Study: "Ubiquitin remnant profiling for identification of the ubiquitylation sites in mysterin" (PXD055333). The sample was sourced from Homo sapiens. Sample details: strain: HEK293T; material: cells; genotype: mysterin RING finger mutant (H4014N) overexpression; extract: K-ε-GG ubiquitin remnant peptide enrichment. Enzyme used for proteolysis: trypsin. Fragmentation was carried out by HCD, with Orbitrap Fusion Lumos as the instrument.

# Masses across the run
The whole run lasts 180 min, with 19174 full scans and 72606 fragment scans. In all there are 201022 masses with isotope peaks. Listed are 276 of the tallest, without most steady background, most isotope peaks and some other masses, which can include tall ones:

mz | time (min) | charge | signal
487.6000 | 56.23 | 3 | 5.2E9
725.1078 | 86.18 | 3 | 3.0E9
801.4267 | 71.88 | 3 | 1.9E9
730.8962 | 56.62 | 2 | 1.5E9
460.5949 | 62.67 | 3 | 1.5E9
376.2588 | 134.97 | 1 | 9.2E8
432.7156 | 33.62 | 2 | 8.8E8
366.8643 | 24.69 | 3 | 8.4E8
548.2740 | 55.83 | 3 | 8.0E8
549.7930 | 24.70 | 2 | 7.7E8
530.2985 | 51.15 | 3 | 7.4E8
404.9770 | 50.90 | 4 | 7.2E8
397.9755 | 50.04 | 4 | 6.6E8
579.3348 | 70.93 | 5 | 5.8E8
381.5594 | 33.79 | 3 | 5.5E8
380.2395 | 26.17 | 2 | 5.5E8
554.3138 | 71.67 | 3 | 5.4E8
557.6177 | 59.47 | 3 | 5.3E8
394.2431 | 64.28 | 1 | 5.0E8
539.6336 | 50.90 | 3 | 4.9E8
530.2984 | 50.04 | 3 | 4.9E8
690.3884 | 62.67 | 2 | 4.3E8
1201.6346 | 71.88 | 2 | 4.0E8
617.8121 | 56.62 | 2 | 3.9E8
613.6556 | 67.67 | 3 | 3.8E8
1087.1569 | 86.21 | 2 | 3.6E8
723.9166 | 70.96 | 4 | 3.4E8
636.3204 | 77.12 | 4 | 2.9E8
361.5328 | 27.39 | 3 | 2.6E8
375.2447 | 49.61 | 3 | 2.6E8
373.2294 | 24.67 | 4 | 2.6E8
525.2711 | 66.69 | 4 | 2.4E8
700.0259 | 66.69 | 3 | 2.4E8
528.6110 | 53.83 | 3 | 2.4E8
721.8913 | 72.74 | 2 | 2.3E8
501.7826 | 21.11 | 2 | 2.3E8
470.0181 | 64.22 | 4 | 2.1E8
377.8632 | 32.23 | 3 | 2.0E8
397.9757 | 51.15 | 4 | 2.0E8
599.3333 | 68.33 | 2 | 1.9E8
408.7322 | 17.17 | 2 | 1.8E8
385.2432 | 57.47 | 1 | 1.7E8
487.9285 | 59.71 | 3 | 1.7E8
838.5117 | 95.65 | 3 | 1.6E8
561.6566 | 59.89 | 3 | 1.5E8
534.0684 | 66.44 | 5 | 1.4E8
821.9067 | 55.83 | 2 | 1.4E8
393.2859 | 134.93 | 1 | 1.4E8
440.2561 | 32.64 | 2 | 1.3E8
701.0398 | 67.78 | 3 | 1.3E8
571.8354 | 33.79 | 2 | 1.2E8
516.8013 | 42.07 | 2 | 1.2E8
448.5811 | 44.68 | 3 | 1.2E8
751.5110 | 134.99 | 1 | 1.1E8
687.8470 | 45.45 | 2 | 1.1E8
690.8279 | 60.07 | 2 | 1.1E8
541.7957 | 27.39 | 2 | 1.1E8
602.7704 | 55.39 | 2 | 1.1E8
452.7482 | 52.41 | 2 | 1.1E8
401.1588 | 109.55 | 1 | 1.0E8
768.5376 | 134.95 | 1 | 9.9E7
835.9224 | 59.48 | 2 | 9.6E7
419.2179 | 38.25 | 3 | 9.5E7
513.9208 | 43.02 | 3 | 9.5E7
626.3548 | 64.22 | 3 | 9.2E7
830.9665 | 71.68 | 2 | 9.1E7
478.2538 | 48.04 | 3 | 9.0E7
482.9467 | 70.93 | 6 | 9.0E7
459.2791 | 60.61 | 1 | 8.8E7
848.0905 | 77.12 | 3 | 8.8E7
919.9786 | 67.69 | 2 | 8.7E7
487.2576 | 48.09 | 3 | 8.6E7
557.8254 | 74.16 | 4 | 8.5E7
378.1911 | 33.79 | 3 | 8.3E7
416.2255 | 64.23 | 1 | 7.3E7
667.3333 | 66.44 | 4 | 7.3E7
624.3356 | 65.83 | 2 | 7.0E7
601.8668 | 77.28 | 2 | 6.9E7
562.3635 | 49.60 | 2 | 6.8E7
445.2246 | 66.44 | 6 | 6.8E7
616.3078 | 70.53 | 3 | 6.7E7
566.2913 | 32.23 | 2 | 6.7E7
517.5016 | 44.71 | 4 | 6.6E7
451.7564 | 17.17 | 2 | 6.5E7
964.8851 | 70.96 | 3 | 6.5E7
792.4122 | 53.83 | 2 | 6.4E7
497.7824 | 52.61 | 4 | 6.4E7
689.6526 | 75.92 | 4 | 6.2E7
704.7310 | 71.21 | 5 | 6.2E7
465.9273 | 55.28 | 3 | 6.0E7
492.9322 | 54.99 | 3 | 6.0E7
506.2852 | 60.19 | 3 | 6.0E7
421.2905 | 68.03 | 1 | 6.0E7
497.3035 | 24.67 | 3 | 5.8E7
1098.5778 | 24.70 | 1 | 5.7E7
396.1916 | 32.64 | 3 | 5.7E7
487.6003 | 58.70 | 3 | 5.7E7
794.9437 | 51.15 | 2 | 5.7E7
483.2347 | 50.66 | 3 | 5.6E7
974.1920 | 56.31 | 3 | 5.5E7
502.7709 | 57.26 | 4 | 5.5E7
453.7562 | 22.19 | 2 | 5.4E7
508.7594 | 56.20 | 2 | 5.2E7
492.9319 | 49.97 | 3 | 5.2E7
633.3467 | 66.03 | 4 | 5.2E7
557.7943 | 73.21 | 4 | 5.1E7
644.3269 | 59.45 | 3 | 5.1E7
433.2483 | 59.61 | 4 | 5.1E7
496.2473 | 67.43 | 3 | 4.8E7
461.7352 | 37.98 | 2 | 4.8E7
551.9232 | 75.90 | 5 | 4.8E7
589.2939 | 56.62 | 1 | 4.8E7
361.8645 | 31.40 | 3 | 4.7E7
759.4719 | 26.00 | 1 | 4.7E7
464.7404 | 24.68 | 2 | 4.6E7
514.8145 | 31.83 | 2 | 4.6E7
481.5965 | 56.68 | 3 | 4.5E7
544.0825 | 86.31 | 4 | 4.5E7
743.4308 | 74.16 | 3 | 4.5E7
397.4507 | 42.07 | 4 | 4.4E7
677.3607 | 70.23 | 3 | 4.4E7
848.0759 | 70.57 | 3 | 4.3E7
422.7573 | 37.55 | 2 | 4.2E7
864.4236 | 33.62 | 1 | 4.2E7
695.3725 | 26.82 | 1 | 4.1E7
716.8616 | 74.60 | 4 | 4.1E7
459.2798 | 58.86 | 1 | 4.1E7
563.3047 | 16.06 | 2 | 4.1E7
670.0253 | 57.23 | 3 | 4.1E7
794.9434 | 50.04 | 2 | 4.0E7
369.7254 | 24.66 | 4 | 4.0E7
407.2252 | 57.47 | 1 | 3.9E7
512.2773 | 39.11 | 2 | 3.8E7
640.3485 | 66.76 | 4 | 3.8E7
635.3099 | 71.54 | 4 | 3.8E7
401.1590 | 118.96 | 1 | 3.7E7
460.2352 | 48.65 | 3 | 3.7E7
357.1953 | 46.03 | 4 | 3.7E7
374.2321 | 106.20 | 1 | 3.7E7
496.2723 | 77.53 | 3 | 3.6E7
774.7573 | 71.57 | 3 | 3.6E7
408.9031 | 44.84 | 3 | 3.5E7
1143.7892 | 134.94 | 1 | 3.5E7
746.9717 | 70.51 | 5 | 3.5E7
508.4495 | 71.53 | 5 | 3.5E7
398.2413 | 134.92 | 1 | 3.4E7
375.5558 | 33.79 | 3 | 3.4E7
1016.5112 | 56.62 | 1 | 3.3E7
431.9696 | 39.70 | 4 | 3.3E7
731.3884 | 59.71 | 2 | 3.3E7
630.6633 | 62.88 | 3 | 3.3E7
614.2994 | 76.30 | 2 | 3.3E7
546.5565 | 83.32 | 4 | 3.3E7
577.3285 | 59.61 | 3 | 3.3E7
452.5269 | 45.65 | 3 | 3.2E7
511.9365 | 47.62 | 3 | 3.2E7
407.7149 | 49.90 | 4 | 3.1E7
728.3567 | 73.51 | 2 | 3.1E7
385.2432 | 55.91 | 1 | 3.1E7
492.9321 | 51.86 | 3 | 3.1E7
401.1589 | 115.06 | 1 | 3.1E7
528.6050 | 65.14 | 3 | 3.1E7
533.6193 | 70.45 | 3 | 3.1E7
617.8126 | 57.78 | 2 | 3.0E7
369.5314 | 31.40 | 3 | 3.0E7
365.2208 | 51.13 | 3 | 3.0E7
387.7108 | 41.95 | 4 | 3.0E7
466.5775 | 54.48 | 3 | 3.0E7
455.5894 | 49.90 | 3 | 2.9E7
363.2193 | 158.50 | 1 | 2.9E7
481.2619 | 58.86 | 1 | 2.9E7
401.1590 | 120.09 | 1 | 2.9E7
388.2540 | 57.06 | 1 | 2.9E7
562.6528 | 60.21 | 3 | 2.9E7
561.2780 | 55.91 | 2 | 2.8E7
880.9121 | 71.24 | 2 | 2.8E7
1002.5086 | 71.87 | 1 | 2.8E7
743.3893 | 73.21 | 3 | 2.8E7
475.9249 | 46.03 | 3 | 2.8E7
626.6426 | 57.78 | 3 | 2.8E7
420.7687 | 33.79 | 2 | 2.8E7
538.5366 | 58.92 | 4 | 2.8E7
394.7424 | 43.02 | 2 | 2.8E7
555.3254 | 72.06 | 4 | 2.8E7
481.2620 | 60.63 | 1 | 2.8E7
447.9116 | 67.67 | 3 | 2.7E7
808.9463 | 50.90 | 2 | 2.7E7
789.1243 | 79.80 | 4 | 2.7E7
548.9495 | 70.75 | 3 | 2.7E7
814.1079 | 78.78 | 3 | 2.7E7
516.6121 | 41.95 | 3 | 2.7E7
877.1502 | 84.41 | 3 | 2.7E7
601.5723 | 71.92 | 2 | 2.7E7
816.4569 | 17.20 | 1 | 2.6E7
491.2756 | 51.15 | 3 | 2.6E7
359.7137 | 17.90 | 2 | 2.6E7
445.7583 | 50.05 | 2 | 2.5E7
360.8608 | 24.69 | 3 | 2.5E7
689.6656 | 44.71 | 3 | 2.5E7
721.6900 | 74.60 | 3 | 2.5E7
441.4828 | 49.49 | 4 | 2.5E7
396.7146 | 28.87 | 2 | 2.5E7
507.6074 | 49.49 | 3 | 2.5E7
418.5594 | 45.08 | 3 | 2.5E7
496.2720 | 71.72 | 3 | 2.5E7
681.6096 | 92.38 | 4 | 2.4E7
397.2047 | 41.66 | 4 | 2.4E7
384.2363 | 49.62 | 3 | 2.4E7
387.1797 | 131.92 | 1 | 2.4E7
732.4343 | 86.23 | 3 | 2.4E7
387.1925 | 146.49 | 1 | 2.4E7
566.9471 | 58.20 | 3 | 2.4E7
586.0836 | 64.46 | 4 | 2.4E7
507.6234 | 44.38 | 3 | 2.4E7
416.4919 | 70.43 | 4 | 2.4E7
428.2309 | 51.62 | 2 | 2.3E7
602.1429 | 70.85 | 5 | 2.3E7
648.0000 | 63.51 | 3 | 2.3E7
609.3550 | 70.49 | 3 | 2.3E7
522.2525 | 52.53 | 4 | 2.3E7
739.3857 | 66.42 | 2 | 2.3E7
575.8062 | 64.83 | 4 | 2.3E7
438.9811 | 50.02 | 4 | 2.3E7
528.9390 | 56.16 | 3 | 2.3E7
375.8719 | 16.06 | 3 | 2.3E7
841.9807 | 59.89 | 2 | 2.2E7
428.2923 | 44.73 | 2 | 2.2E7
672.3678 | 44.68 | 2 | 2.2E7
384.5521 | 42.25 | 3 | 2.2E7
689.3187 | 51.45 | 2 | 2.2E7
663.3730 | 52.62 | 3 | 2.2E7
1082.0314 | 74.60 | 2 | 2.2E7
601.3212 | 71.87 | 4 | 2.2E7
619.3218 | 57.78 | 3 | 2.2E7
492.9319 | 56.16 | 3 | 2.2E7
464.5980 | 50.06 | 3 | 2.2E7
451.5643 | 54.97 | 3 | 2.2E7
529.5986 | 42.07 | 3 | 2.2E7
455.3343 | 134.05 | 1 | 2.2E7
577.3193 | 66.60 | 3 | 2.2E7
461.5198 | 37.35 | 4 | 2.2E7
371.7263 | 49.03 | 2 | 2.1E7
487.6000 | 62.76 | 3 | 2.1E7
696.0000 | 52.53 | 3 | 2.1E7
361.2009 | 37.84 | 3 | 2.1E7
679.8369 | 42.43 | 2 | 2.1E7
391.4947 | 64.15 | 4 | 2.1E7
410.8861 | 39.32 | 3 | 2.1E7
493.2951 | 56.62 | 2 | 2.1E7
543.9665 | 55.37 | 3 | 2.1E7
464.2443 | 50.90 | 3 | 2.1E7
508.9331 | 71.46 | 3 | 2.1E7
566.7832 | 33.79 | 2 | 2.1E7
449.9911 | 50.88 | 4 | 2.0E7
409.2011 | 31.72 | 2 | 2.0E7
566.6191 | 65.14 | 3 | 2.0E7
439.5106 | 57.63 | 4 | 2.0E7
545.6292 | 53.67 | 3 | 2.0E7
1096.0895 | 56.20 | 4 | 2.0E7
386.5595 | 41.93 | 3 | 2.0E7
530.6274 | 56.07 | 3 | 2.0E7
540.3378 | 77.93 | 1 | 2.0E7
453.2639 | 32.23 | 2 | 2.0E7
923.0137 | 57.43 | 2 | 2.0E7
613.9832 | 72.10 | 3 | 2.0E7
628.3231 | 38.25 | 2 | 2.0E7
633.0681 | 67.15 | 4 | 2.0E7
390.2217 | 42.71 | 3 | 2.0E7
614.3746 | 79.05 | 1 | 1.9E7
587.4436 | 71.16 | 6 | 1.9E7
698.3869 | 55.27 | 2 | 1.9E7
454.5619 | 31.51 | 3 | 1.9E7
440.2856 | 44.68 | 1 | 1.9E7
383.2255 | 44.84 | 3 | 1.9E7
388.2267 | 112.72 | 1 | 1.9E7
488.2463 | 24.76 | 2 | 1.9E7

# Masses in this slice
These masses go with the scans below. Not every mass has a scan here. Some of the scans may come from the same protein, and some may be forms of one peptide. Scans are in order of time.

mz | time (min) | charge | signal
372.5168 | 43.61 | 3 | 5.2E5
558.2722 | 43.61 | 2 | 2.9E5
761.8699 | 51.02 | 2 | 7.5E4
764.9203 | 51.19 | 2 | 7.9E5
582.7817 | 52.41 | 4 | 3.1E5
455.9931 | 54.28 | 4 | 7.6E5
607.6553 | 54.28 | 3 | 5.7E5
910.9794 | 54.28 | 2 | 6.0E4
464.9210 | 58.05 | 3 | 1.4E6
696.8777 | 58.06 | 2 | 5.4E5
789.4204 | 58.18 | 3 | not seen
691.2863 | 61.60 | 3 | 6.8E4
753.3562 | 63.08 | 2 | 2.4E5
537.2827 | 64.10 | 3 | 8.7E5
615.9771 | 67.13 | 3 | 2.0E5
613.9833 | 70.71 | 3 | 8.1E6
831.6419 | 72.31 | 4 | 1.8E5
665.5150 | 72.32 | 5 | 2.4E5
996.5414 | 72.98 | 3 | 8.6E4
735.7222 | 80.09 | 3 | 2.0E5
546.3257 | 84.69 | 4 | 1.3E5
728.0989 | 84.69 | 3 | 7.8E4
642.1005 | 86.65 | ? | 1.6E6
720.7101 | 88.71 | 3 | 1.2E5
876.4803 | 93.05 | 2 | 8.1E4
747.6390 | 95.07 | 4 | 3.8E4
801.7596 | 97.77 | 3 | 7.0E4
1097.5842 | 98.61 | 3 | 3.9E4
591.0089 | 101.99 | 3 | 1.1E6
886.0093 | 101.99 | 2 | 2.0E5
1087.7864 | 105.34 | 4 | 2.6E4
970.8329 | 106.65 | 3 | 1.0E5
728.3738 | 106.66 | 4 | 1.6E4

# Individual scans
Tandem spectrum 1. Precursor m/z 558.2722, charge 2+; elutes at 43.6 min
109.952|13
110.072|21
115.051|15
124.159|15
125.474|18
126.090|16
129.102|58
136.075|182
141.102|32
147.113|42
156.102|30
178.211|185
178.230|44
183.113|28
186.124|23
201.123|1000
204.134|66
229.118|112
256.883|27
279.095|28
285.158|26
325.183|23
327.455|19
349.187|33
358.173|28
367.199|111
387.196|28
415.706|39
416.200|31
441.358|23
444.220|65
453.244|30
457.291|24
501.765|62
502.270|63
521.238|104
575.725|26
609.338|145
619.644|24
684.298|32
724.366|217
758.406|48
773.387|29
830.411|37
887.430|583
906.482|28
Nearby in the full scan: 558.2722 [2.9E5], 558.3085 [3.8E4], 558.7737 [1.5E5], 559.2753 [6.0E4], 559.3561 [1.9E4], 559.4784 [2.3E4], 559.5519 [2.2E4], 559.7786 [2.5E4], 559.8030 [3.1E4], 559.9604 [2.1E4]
Proposed sequence: DIYDK[+114.0429]YGK
Est. probability: 99%
Peak identities:
  201.123 a2
  887.430 y6
  724.366 y5
  136.075 imm Y
  609.338 y4
  229.118 b2
  367.199 y3
  521.238 int. YDK[+114.0429]
  204.134 y2
  444.220 y6(2+)
  129.102 y1-H2O
  147.113 y1
  349.187 y3-H2O
  684.298 int. YDK[+114.0429]Y
  358.173 int. DK[+114.0429]
  186.124 y2-H2O

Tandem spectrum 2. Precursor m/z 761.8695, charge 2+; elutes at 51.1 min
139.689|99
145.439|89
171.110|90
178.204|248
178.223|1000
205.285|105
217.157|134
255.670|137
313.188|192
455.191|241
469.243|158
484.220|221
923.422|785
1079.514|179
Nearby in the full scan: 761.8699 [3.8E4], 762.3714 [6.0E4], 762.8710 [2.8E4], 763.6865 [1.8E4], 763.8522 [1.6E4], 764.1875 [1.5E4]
Proposed sequence: QLAMGVPEK[+114.0429]PHSD
Est. probability: 90%
Peak identities:
  923.422 y7
  455.191 y4
  484.220 b5-NH3
  313.188 b3
  1079.514 y9
  469.243 int. PEK[+114.0429]

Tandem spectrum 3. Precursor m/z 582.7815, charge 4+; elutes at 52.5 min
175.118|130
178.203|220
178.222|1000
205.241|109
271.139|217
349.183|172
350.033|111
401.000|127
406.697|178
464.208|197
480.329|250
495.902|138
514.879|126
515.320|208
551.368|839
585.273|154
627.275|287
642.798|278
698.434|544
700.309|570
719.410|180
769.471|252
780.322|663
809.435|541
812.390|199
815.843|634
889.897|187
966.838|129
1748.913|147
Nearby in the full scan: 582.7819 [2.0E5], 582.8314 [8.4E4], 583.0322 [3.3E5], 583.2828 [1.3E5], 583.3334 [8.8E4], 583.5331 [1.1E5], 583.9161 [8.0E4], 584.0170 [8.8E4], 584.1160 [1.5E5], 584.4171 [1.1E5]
Proposed sequence: RPLLAFAC[+57.0215]DDK[+114.0429]DGKYDSSR
Est. probability: 99%
Peak identities:
  551.368 b5
  780.322 y12(2+)
  815.843 y13(2+)
  700.309 y11(2+)
  698.434 b6
  627.275 y5
  642.798 y10(2+)
  769.471 b7
  480.329 b4
  812.390 y7
  464.208 y4
  406.697 y7(2+)
  349.183 y3
  585.273 y9(2+)
  175.118 y1

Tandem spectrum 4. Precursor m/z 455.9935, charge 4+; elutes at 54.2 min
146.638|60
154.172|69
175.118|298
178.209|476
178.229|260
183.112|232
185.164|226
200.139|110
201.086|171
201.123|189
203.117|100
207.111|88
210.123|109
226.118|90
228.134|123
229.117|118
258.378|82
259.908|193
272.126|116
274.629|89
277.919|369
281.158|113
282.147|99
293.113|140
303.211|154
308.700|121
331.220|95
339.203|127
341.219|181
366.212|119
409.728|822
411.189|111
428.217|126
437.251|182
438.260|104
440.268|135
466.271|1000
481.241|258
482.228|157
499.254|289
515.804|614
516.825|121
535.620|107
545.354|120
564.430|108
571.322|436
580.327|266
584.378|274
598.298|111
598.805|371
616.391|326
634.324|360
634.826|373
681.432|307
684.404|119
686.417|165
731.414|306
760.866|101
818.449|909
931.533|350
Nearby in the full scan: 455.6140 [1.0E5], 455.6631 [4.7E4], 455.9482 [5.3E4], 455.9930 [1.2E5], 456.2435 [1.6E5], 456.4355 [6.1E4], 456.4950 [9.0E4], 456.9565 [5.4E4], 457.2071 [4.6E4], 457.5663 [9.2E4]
Proposed sequence: QVAEAYEVLSDAK[+114.0429]KR
Est. probability: 95%
Not ruled out: QVAEAYEVLSDAKK[+114.0429]R (5%)
The doubt is over which residue is modified.
Peak identities for the leading candidate:
  466.271 y7(2+)
  818.449 y6
  409.728 y6(2+)
  515.804 y8(2+)
  571.322 y9-H2O(2+)
  931.533 y7
  616.391 y4
  731.414 y5
  175.118 y1
  499.254 b5
  580.327 y9(2+)
  481.241 b5-H2O
  183.112 int. LS-H2O
  201.123 int. LS
  201.086 int. AE
  482.228 b5-NH3
  303.211 y2
  293.113 int. YE
  428.217 b4
  228.134 b2
  308.700 y4(2+)
  545.354 y3
  366.212 y5(2+)
  229.117 int. EV
  272.126 int. AEA
  281.158 b3-H2O
  411.189 b4-NH3
  200.139 a2
  210.123 b2-H2O
  282.147 b3-NH3

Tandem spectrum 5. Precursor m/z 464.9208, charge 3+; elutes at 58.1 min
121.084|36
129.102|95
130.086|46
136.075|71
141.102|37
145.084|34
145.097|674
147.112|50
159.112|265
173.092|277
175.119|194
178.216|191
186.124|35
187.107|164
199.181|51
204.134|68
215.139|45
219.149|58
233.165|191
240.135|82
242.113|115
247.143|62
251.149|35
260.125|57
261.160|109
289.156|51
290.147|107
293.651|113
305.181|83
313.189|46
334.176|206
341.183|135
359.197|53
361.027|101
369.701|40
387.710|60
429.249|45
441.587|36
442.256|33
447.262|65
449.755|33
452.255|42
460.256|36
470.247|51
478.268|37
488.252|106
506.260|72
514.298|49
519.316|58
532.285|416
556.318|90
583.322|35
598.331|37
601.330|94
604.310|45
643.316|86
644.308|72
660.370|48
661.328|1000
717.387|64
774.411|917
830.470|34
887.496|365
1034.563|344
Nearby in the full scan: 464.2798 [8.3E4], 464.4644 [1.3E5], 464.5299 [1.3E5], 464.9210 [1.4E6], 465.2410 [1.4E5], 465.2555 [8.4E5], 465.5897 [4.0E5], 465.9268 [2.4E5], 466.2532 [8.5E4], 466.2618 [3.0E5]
Proposed sequence: TASVFLLEK[+114.0429]DR
Est. probability: 99%
Peak identities:
  661.328 y4
  774.411 y5
  145.097 a2
  532.285 y3
  887.496 y6
  1034.563 y7
  173.092 b2
  159.112 int. SV-CO
  334.176 int. SVF
  175.119 y1
  233.165 int. FL-CO
  187.107 int. SV
  341.183 b4-H2O
  242.113 b3-H2O
  261.160 int. FL
  290.147 y2
  488.252 b5-H2O
  601.330 b6-H2O
  643.316 y4-H2O
  644.308 y4-NH3
  506.260 b5
  447.262 int. SVFL
  247.143 int. VF
  387.710 y5(2+)
  219.149 int. VF-CO
  260.125 b3
  359.197 b4
  478.268 a5

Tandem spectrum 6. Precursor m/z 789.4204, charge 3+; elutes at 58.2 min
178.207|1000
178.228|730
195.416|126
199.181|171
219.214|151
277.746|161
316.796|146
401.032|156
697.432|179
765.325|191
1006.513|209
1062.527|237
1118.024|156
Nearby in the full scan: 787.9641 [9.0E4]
Proposed sequence: ILQTLK[+114.0429]EHQVVVVAGDTGC[+57.0215]GK
Est. probability: 60%
Peak identities:
  1062.527 y11
  1006.513 y18(2+)
  765.325 y8
  199.181 a2

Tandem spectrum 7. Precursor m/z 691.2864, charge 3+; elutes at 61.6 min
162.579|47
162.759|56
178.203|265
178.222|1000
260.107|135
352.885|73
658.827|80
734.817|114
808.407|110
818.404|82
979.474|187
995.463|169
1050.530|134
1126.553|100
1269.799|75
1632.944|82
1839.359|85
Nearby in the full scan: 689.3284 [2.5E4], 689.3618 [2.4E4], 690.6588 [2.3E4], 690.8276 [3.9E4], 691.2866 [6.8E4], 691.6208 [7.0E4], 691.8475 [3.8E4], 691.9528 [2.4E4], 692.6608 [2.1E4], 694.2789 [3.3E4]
Proposed sequence: LDMEDPSC[+57.0215]EMC[+57.0215]LSK[+114.0429]DK
Est. probability: 55%
Not ruled out: LDMEDPSC[+57.0215]EMC[+57.0215]LSKDK[+114.0429] (5%)
The doubt is over which residue is modified.
Peak identities for the leading candidate:
  995.463 y7
  734.817 y11(2+)

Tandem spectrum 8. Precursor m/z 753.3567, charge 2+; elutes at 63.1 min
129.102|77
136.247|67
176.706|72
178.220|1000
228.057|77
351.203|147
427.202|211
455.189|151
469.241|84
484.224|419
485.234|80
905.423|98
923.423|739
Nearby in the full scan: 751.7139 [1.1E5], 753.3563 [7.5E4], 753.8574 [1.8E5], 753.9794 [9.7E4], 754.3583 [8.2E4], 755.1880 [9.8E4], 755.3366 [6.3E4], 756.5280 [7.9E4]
Proposed sequence: [-17.0265]-QLAMGVPEK[+114.0429]PHSD
Est. probability: 90%
Peak identities:
  923.423 y7
  484.224 b5
  427.202 b4
  455.189 y4
  905.423 y7-H2O
  469.241 int. PEK[+114.0429]

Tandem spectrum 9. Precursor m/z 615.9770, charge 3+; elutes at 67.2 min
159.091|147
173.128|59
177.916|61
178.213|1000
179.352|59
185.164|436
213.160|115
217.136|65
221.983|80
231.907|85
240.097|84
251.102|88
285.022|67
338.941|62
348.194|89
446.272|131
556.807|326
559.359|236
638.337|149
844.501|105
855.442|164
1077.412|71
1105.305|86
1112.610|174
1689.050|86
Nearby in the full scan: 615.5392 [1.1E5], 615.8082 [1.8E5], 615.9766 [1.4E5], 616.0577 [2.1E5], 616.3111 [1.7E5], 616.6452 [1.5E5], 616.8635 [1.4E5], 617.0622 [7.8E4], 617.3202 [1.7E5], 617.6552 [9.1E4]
Proposed sequence: VLDDMEGNQWVLGK[+114.0429]K
Est. probability: 80%
Not ruled out: VLDDMEGNQWVLGKK[+114.0429] (5%)
The doubt is over which residue is modified.
Peak identities for the leading candidate:
  185.164 a2
  559.359 y4
  159.091 imm W
  446.272 y3
  213.160 b2
  844.501 y6

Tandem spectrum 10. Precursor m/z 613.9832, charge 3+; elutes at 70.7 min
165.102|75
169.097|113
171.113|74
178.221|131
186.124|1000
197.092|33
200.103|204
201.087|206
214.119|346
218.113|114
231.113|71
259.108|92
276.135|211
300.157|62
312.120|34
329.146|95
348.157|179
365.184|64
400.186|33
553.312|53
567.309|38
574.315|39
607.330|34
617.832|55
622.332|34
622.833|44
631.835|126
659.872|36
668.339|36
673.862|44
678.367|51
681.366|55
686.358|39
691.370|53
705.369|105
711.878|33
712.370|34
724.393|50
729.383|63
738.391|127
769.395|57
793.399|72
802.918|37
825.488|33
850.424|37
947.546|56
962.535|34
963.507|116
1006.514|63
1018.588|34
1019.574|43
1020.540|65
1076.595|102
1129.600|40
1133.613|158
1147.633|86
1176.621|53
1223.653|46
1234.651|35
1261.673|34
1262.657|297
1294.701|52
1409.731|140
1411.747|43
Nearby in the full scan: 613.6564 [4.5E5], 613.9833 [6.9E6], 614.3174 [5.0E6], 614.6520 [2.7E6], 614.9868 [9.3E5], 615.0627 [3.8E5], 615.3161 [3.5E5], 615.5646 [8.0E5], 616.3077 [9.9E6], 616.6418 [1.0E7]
Proposed sequence: unknown

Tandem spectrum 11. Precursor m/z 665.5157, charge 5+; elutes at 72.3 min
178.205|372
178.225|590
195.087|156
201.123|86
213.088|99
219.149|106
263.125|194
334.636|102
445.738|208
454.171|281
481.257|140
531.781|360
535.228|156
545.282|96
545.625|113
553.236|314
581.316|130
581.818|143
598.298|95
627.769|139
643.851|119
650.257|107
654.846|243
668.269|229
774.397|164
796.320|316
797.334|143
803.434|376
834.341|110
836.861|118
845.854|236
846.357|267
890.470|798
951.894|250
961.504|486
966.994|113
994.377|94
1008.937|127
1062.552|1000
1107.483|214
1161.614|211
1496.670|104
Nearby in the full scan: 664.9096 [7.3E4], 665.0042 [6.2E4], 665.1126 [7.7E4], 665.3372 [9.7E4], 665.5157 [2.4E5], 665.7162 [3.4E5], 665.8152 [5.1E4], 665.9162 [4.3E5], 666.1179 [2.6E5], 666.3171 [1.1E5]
Proposed sequence: GHGDSVDQLC[+57.0215]WHPSNPDLFVTASGDK[+114.0429]TIR
Est. probability: 99%
Peak identities:
  1062.552 y9
  890.470 y7
  961.504 y8
  803.434 y6
  531.781 y9(2+)
  796.320 b8
  553.236 b6
  454.171 b5
  846.357 b15(2+)+i
  951.894 b17(2+)
  654.846 y11(2+)
  845.854 b15(2+)
  668.269 b7
  1161.614 y10
  445.738 y7(2+)
  535.228 b10(2+)
  195.087 b2
  581.818 y10(2+)+i
  481.257 y8(2+)
  581.316 y10(2+)
  650.257 b7-H2O
  334.636 b7(2+)
  213.088 int. PD
  545.282 y14(3+)
  201.123 int. VT

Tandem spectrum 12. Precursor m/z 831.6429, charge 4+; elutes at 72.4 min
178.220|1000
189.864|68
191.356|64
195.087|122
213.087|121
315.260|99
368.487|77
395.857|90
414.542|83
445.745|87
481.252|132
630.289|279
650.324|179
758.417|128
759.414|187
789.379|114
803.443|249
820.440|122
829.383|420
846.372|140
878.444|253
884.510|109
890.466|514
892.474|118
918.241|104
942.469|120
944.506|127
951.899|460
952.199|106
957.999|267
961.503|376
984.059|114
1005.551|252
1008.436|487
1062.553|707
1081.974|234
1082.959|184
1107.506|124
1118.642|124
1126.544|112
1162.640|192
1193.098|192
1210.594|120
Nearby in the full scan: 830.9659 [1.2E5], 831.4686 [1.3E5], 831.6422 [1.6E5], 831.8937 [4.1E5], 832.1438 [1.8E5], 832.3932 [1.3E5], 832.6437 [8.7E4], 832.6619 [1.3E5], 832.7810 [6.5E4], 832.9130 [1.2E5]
Same neutral mass as scan 11, at another charge and at about the same time. Recurring here: scan 11's b2, b17(2+), y6, y7, y7(2+), y8, y8(2+) and y9.
Proposed sequence: GHGDSVDQLC[+57.0215]WHPSNPDLFVTASGDK[+114.0429]TIR
Est. probability: 90%
Peak identities:
  1062.553 y9
  890.466 y7
  1008.436 b18(2+)
  951.899 b17(2+)
  961.503 y8
  957.999 y17-NH3(2+)
  803.443 y6
  1081.974 b19(2+)
  481.252 y8(2+)
  195.087 b2
  445.745 y7(2+)

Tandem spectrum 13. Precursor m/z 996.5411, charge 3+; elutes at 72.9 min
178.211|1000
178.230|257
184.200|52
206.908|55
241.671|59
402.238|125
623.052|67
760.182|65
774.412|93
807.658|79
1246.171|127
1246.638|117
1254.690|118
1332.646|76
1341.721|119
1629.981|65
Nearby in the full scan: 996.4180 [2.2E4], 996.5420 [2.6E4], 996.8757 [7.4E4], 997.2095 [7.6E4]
Proposed sequence: ASKPLPPAPAPDEYLVSPITGEK[+114.0429]IPASK
Est. probability: 60%
Peak identities:
  1246.171 y23(2+)
  402.238 y4
  1341.721 y12
  1254.690 y11
  774.412 b15(2+)

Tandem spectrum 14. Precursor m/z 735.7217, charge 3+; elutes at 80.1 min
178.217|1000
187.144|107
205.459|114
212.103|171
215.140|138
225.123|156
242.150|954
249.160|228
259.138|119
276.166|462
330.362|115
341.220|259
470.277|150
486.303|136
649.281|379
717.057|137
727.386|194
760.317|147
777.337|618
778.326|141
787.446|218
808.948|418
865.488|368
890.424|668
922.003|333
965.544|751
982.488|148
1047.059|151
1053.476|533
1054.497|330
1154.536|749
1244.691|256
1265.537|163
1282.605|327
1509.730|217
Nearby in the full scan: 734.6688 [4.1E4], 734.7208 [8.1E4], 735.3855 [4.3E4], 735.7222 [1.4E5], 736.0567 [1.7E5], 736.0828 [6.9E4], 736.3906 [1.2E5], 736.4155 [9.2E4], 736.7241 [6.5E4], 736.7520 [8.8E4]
Proposed sequence: IQVLK[+114.0429]NLQTYLQEEDTR
Est. probability: 99%
Peak identities:
  242.150 b2
  1154.536 y9
  890.424 y7
  777.337 y6
  1053.476 y8
  276.166 y2
  649.281 y5
  1282.605 y10
  341.220 b3
  1509.730 y12
  225.123 b2-NH3
  470.277 int. LK[+114.0429]N
  760.317 y6-NH3
  259.138 y2-NH3

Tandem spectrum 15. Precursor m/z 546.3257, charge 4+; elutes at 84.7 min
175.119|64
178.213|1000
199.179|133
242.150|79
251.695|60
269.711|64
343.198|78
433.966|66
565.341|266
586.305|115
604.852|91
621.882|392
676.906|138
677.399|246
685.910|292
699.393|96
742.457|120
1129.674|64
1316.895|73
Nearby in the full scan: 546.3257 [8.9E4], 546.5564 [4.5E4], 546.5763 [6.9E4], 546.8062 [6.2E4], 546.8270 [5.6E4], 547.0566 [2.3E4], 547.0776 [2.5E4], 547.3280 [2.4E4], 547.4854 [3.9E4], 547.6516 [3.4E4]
Proposed sequence: LIETELLQLTQLELK[+114.0429]RK
Est. probability: 85%
Peak identities:
  621.882 y9(2+)
  685.910 y10(2+)
  565.341 y8(2+)
  677.399 y10-NH3(2+)
  676.906 y10-H2O(2+)
  199.179 a2
  742.457 y11(2+)
  586.305 b5
  699.393 b6
  242.150 int. LQ
  343.198 int. QLT
  1129.674 y8

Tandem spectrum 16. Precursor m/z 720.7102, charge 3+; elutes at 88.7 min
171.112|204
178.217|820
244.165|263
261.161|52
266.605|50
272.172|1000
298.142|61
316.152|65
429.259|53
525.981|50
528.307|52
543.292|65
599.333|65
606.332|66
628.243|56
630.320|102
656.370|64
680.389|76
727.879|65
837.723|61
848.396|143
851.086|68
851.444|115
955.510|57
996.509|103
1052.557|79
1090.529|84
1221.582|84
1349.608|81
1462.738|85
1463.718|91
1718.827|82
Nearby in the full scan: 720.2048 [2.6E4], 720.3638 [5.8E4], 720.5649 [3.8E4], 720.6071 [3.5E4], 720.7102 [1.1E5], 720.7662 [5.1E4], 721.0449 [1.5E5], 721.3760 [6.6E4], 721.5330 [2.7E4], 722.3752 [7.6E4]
Proposed sequence: VALDSLVLQMK[+114.0429]SMSVGDPR
Est. probability: 99%
Peak identities:
  272.172 y2
  171.112 b2
  848.396 y8
  630.320 y6
  1462.738 y12
  1221.582 y10
  1090.529 y9
  1349.608 y11
  680.389 b7-H2O
  316.152 int. LDS
  599.333 b6
  543.292 y5
  298.142 int. LDS-H2O

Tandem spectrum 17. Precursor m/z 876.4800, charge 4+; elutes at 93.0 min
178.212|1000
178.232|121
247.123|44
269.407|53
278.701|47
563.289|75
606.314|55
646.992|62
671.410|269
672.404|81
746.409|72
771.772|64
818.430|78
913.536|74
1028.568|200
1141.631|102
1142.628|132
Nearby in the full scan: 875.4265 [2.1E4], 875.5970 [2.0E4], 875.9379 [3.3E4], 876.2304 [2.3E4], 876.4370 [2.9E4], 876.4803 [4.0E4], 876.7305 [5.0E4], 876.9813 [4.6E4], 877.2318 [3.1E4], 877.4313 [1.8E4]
Proposed sequence: LPWEQNLK[+114.0429]DPVAVQTAKTNLLDELPQSVLK isolated at M+1
Est. probability: 30%
Not ruled out: LPWEQNLKDPVAVQTAK[+114.0429]TNLLDELPQSVLK isolated at M+1 (30%)
The doubt is over which residue is modified.
Peak identities for the leading candidate:
  671.410 y6
  1028.568 y9
  1142.628 y10+i
  1141.631 y10
  913.536 y8

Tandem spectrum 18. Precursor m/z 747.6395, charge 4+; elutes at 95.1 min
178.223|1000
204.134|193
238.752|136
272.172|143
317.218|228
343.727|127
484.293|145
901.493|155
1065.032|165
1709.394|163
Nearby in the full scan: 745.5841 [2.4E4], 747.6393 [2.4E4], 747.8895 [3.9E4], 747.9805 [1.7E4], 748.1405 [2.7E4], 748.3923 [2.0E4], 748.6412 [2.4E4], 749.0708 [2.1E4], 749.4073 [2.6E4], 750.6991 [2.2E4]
Proposed sequence: YKLPIPFPEGK[+114.0429]VLDDMEGNQWVLGK
Est. probability: 35%
Not ruled out: YK[+114.0429]LPIPFPEGKVLDDMEGNQWVLGK (25%)
The doubt is over which residue is modified.
Peak identities for the leading candidate:
  317.218 y3
  204.134 y2
  1065.032 y18(2+)
  901.493 y8
  484.293 b4-H2O

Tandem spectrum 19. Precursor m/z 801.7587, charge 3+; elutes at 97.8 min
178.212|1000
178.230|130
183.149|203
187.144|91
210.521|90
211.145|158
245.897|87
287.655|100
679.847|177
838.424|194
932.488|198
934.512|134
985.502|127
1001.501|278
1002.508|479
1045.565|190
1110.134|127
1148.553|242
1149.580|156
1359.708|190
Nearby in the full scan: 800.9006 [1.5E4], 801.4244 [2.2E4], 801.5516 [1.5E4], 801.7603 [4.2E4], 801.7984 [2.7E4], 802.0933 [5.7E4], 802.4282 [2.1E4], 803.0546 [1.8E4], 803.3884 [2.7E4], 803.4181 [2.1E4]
Proposed sequence: K[+114.0429]QLDYLGIPLFYGSGLTEFK
Est. probability: 90%
Peak identities:
  1001.501 y9
  1148.553 y10
  932.488 b7
  838.424 y8
  1045.565 b8
  679.847 y12(2+)

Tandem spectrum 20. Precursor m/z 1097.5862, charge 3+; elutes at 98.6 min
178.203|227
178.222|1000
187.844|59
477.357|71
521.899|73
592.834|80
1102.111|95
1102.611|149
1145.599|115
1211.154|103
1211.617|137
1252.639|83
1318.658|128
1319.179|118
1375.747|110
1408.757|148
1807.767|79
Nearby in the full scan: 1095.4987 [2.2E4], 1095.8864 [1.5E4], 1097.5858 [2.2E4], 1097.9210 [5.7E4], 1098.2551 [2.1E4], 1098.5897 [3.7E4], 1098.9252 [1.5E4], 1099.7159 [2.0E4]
Proposed sequence: LSLDLLSQMSPGDLAK[+114.0429]VGVSEAGLQHEILR
Est. probability: 60%
Peak identities:
  1102.611 y20(2+)+i
  1408.757 y13
  1318.658 y24(2+)
  1145.599 y21(2+)
  1211.154 y22(2+)
  1102.111 y20(2+)

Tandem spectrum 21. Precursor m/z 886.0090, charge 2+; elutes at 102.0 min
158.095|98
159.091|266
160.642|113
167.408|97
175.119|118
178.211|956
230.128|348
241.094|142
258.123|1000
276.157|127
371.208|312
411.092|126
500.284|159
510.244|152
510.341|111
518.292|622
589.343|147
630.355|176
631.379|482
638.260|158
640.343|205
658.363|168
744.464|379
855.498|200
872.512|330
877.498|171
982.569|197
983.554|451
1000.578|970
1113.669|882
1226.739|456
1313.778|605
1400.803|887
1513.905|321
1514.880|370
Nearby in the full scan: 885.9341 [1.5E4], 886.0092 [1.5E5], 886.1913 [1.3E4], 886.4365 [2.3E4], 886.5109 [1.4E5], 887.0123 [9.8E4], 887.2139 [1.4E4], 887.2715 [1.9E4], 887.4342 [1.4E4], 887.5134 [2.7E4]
Proposed sequence: WALSSLLQQLLK[+114.0429]EK
Est. probability: 98%
Peak identities:
  258.123 b2
  1000.578 y7
  1400.803 y11
  1113.669 y8
  518.292 y3
  1313.778 y10
  631.379 y4
  1226.739 y9
  983.554 y7-NH3
  744.464 y5
  230.128 a2
  872.512 y6
  1513.905 y12
  371.208 b3
  159.091 imm W
  640.343 b6-H2O
  855.498 y6-NH3
  982.569 y7-H2O
  877.498 parent-NH3(2+)
  658.363 b6
  500.284 y3-H2O
  276.157 y2

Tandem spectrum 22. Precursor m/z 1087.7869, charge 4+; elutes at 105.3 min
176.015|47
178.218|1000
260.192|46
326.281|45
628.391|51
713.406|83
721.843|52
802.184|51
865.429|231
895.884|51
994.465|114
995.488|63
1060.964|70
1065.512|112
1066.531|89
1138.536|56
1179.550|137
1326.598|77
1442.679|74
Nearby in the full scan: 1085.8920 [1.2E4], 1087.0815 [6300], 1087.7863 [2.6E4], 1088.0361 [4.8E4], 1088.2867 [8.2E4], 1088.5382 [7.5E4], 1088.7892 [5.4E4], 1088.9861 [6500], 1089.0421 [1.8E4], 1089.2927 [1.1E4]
Proposed sequence: SAQGC[+57.0215]DLLQNLQNITQGAK[+114.0429]IPLIVC[+57.0215]GDFNAEPTEEVYK
Est. probability: 60%
Peak identities:
  865.429 y7
  1179.550 y10
  994.465 y8
  1065.512 y9
  1326.598 y11
  1442.679 b13

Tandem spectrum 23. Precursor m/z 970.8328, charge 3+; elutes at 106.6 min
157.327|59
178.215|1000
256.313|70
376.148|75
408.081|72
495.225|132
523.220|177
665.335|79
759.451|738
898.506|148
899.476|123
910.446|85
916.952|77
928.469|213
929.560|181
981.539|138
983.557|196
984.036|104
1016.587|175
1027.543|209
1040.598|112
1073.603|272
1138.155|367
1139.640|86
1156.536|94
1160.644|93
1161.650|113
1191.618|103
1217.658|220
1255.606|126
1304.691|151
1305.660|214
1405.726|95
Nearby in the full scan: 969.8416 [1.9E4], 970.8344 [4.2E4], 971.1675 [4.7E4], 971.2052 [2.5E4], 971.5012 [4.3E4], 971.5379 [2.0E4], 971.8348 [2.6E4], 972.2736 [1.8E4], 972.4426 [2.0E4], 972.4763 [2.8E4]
Proposed sequence: DK[+114.0429]TLQDLVYDLSTSGSGSGLPLFVQR
Est. probability: 90%
Peak identities:
  759.451 y6
  1073.603 y10
  1217.658 y12
  928.469 b7
  1027.543 b8
  929.560 y8
  1016.587 y9
  1304.691 y13
  1161.650 y11+i
  1405.726 y14
  1160.644 y11
  910.446 b7-H2O

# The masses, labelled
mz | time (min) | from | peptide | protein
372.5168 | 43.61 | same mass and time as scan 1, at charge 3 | DIYDK[+114.0429]YGK | DNAJB6
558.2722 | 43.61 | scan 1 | DIYDK[+114.0429]YGK | DNAJB6
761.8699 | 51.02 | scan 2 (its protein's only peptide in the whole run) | QLAMGVPEK[+114.0429]PHSD | INSIG1 (rests on one peptide)
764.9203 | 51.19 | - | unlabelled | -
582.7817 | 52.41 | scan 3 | RPLLAFAC[+57.0215]DDK[+114.0429]DGKYDSSR | THOC3
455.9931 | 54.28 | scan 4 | QVAEAYEVLSDAK[+114.0429]KR (site uncertain) | DNAJB6 (or a close relative)
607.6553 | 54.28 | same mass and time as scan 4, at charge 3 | QVAEAYEVLSDAK[+114.0429]KR (site uncertain) | DNAJB6 (or a close relative)
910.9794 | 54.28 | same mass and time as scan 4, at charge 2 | QVAEAYEVLSDAK[+114.0429]KR (site uncertain) | DNAJB6 (or a close relative)
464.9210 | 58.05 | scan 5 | TASVFLLEK[+114.0429]DR | THOC3
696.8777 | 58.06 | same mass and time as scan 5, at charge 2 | TASVFLLEK[+114.0429]DR | THOC3
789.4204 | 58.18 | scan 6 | ILQTLK[+114.0429]EHQVVVVAGDTGC[+57.0215]GK (uncertain) | DHX34, if the peptide is right
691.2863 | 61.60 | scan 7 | LDMEDPSC[+57.0215]EMC[+57.0215]LSK[+114.0429]DK (uncertain) | ACVR1B, if the peptide is right
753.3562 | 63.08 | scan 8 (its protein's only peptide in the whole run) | [-17.0265]-QLAMGVPEK[+114.0429]PHSD | INSIG1 (rests on one peptide)
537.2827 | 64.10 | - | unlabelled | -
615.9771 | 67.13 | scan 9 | VLDDMEGNQWVLGK[+114.0429]K (site uncertain) | VRK2
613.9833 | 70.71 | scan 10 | unlabelled | -
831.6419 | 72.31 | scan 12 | GHGDSVDQLC[+57.0215]WHPSNPDLFVTASGDK[+114.0429]TIR | THOC3
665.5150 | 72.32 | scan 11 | GHGDSVDQLC[+57.0215]WHPSNPDLFVTASGDK[+114.0429]TIR | THOC3
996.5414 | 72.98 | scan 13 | ASKPLPPAPAPDEYLVSPITGEK[+114.0429]IPASK (uncertain) | SF3A1, if the peptide is right
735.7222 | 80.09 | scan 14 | IQVLK[+114.0429]NLQTYLQEEDTR | NIPBL
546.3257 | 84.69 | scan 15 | LIETELLQLTQLELK[+114.0429]RK | LRSAM1
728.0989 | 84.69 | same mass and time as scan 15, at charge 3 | LIETELLQLTQLELK[+114.0429]RK | LRSAM1
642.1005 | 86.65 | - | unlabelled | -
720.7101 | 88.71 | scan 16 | VALDSLVLQMK[+114.0429]SMSVGDPR | DHX34
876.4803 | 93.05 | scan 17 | LPWEQNLK[+114.0429]DPVAVQTAKTNLLDELPQSVLK isolated at M+1 (only a guess) | VRK2, if the peptide is right
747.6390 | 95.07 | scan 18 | YKLPIPFPEGK[+114.0429]VLDDMEGNQWVLGK (only a guess) | VRK2, if the peptide is right
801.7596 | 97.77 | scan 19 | K[+114.0429]QLDYLGIPLFYGSGLTEFK | VRK2
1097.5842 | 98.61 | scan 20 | LSLDLLSQMSPGDLAK[+114.0429]VGVSEAGLQHEILR (uncertain) | LRSAM1, if the peptide is right
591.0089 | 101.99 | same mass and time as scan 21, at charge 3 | WALSSLLQQLLK[+114.0429]EK | LRSAM1
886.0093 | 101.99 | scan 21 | WALSSLLQQLLK[+114.0429]EK | LRSAM1
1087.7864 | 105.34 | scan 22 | SAQGC[+57.0215]DLLQNLQNITQGAK[+114.0429]IPLIVC[+57.0215]GDFNAEPTEEVYK (uncertain) | NOCT, if the peptide is right
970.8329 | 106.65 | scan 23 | DK[+114.0429]TLQDLVYDLSTSGSGSGLPLFVQR | ACVR1B
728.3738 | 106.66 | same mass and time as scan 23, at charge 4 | DK[+114.0429]TLQDLVYDLSTSGSGSGLPLFVQR | ACVR1B

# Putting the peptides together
- Scans 1 and 4: 2 peptides of DnaJ homolog subfamily B member 6 (DNAJB6, O75190). These scans cover residues 48-70 of its 326 residues. 1 of the peptides could also come from a close relative.
- Scans 3, 5, 11 and 12: 3 peptides of THO complex subunit 3 (THOC3, Q96J01). These scans cover residues 78-88, 97-125 and 319-337 of its 351 residues.
- Scans 9 and 19: 2 peptides of Serine/threonine-protein kinase VRK2 (VRK2, Q86Y07). These scans cover residues 20-34 and 93-112 of its 508 residues. Scans 17 and 18 may belong here too.
- Scans 15 and 21: 2 peptides of E3 ubiquitin-protein ligase LRSAM1 (LRSAM1, Q6UWE0). These scans cover residues 477-493 and 509-522 of its 723 residues. Scan 20 may belong here too.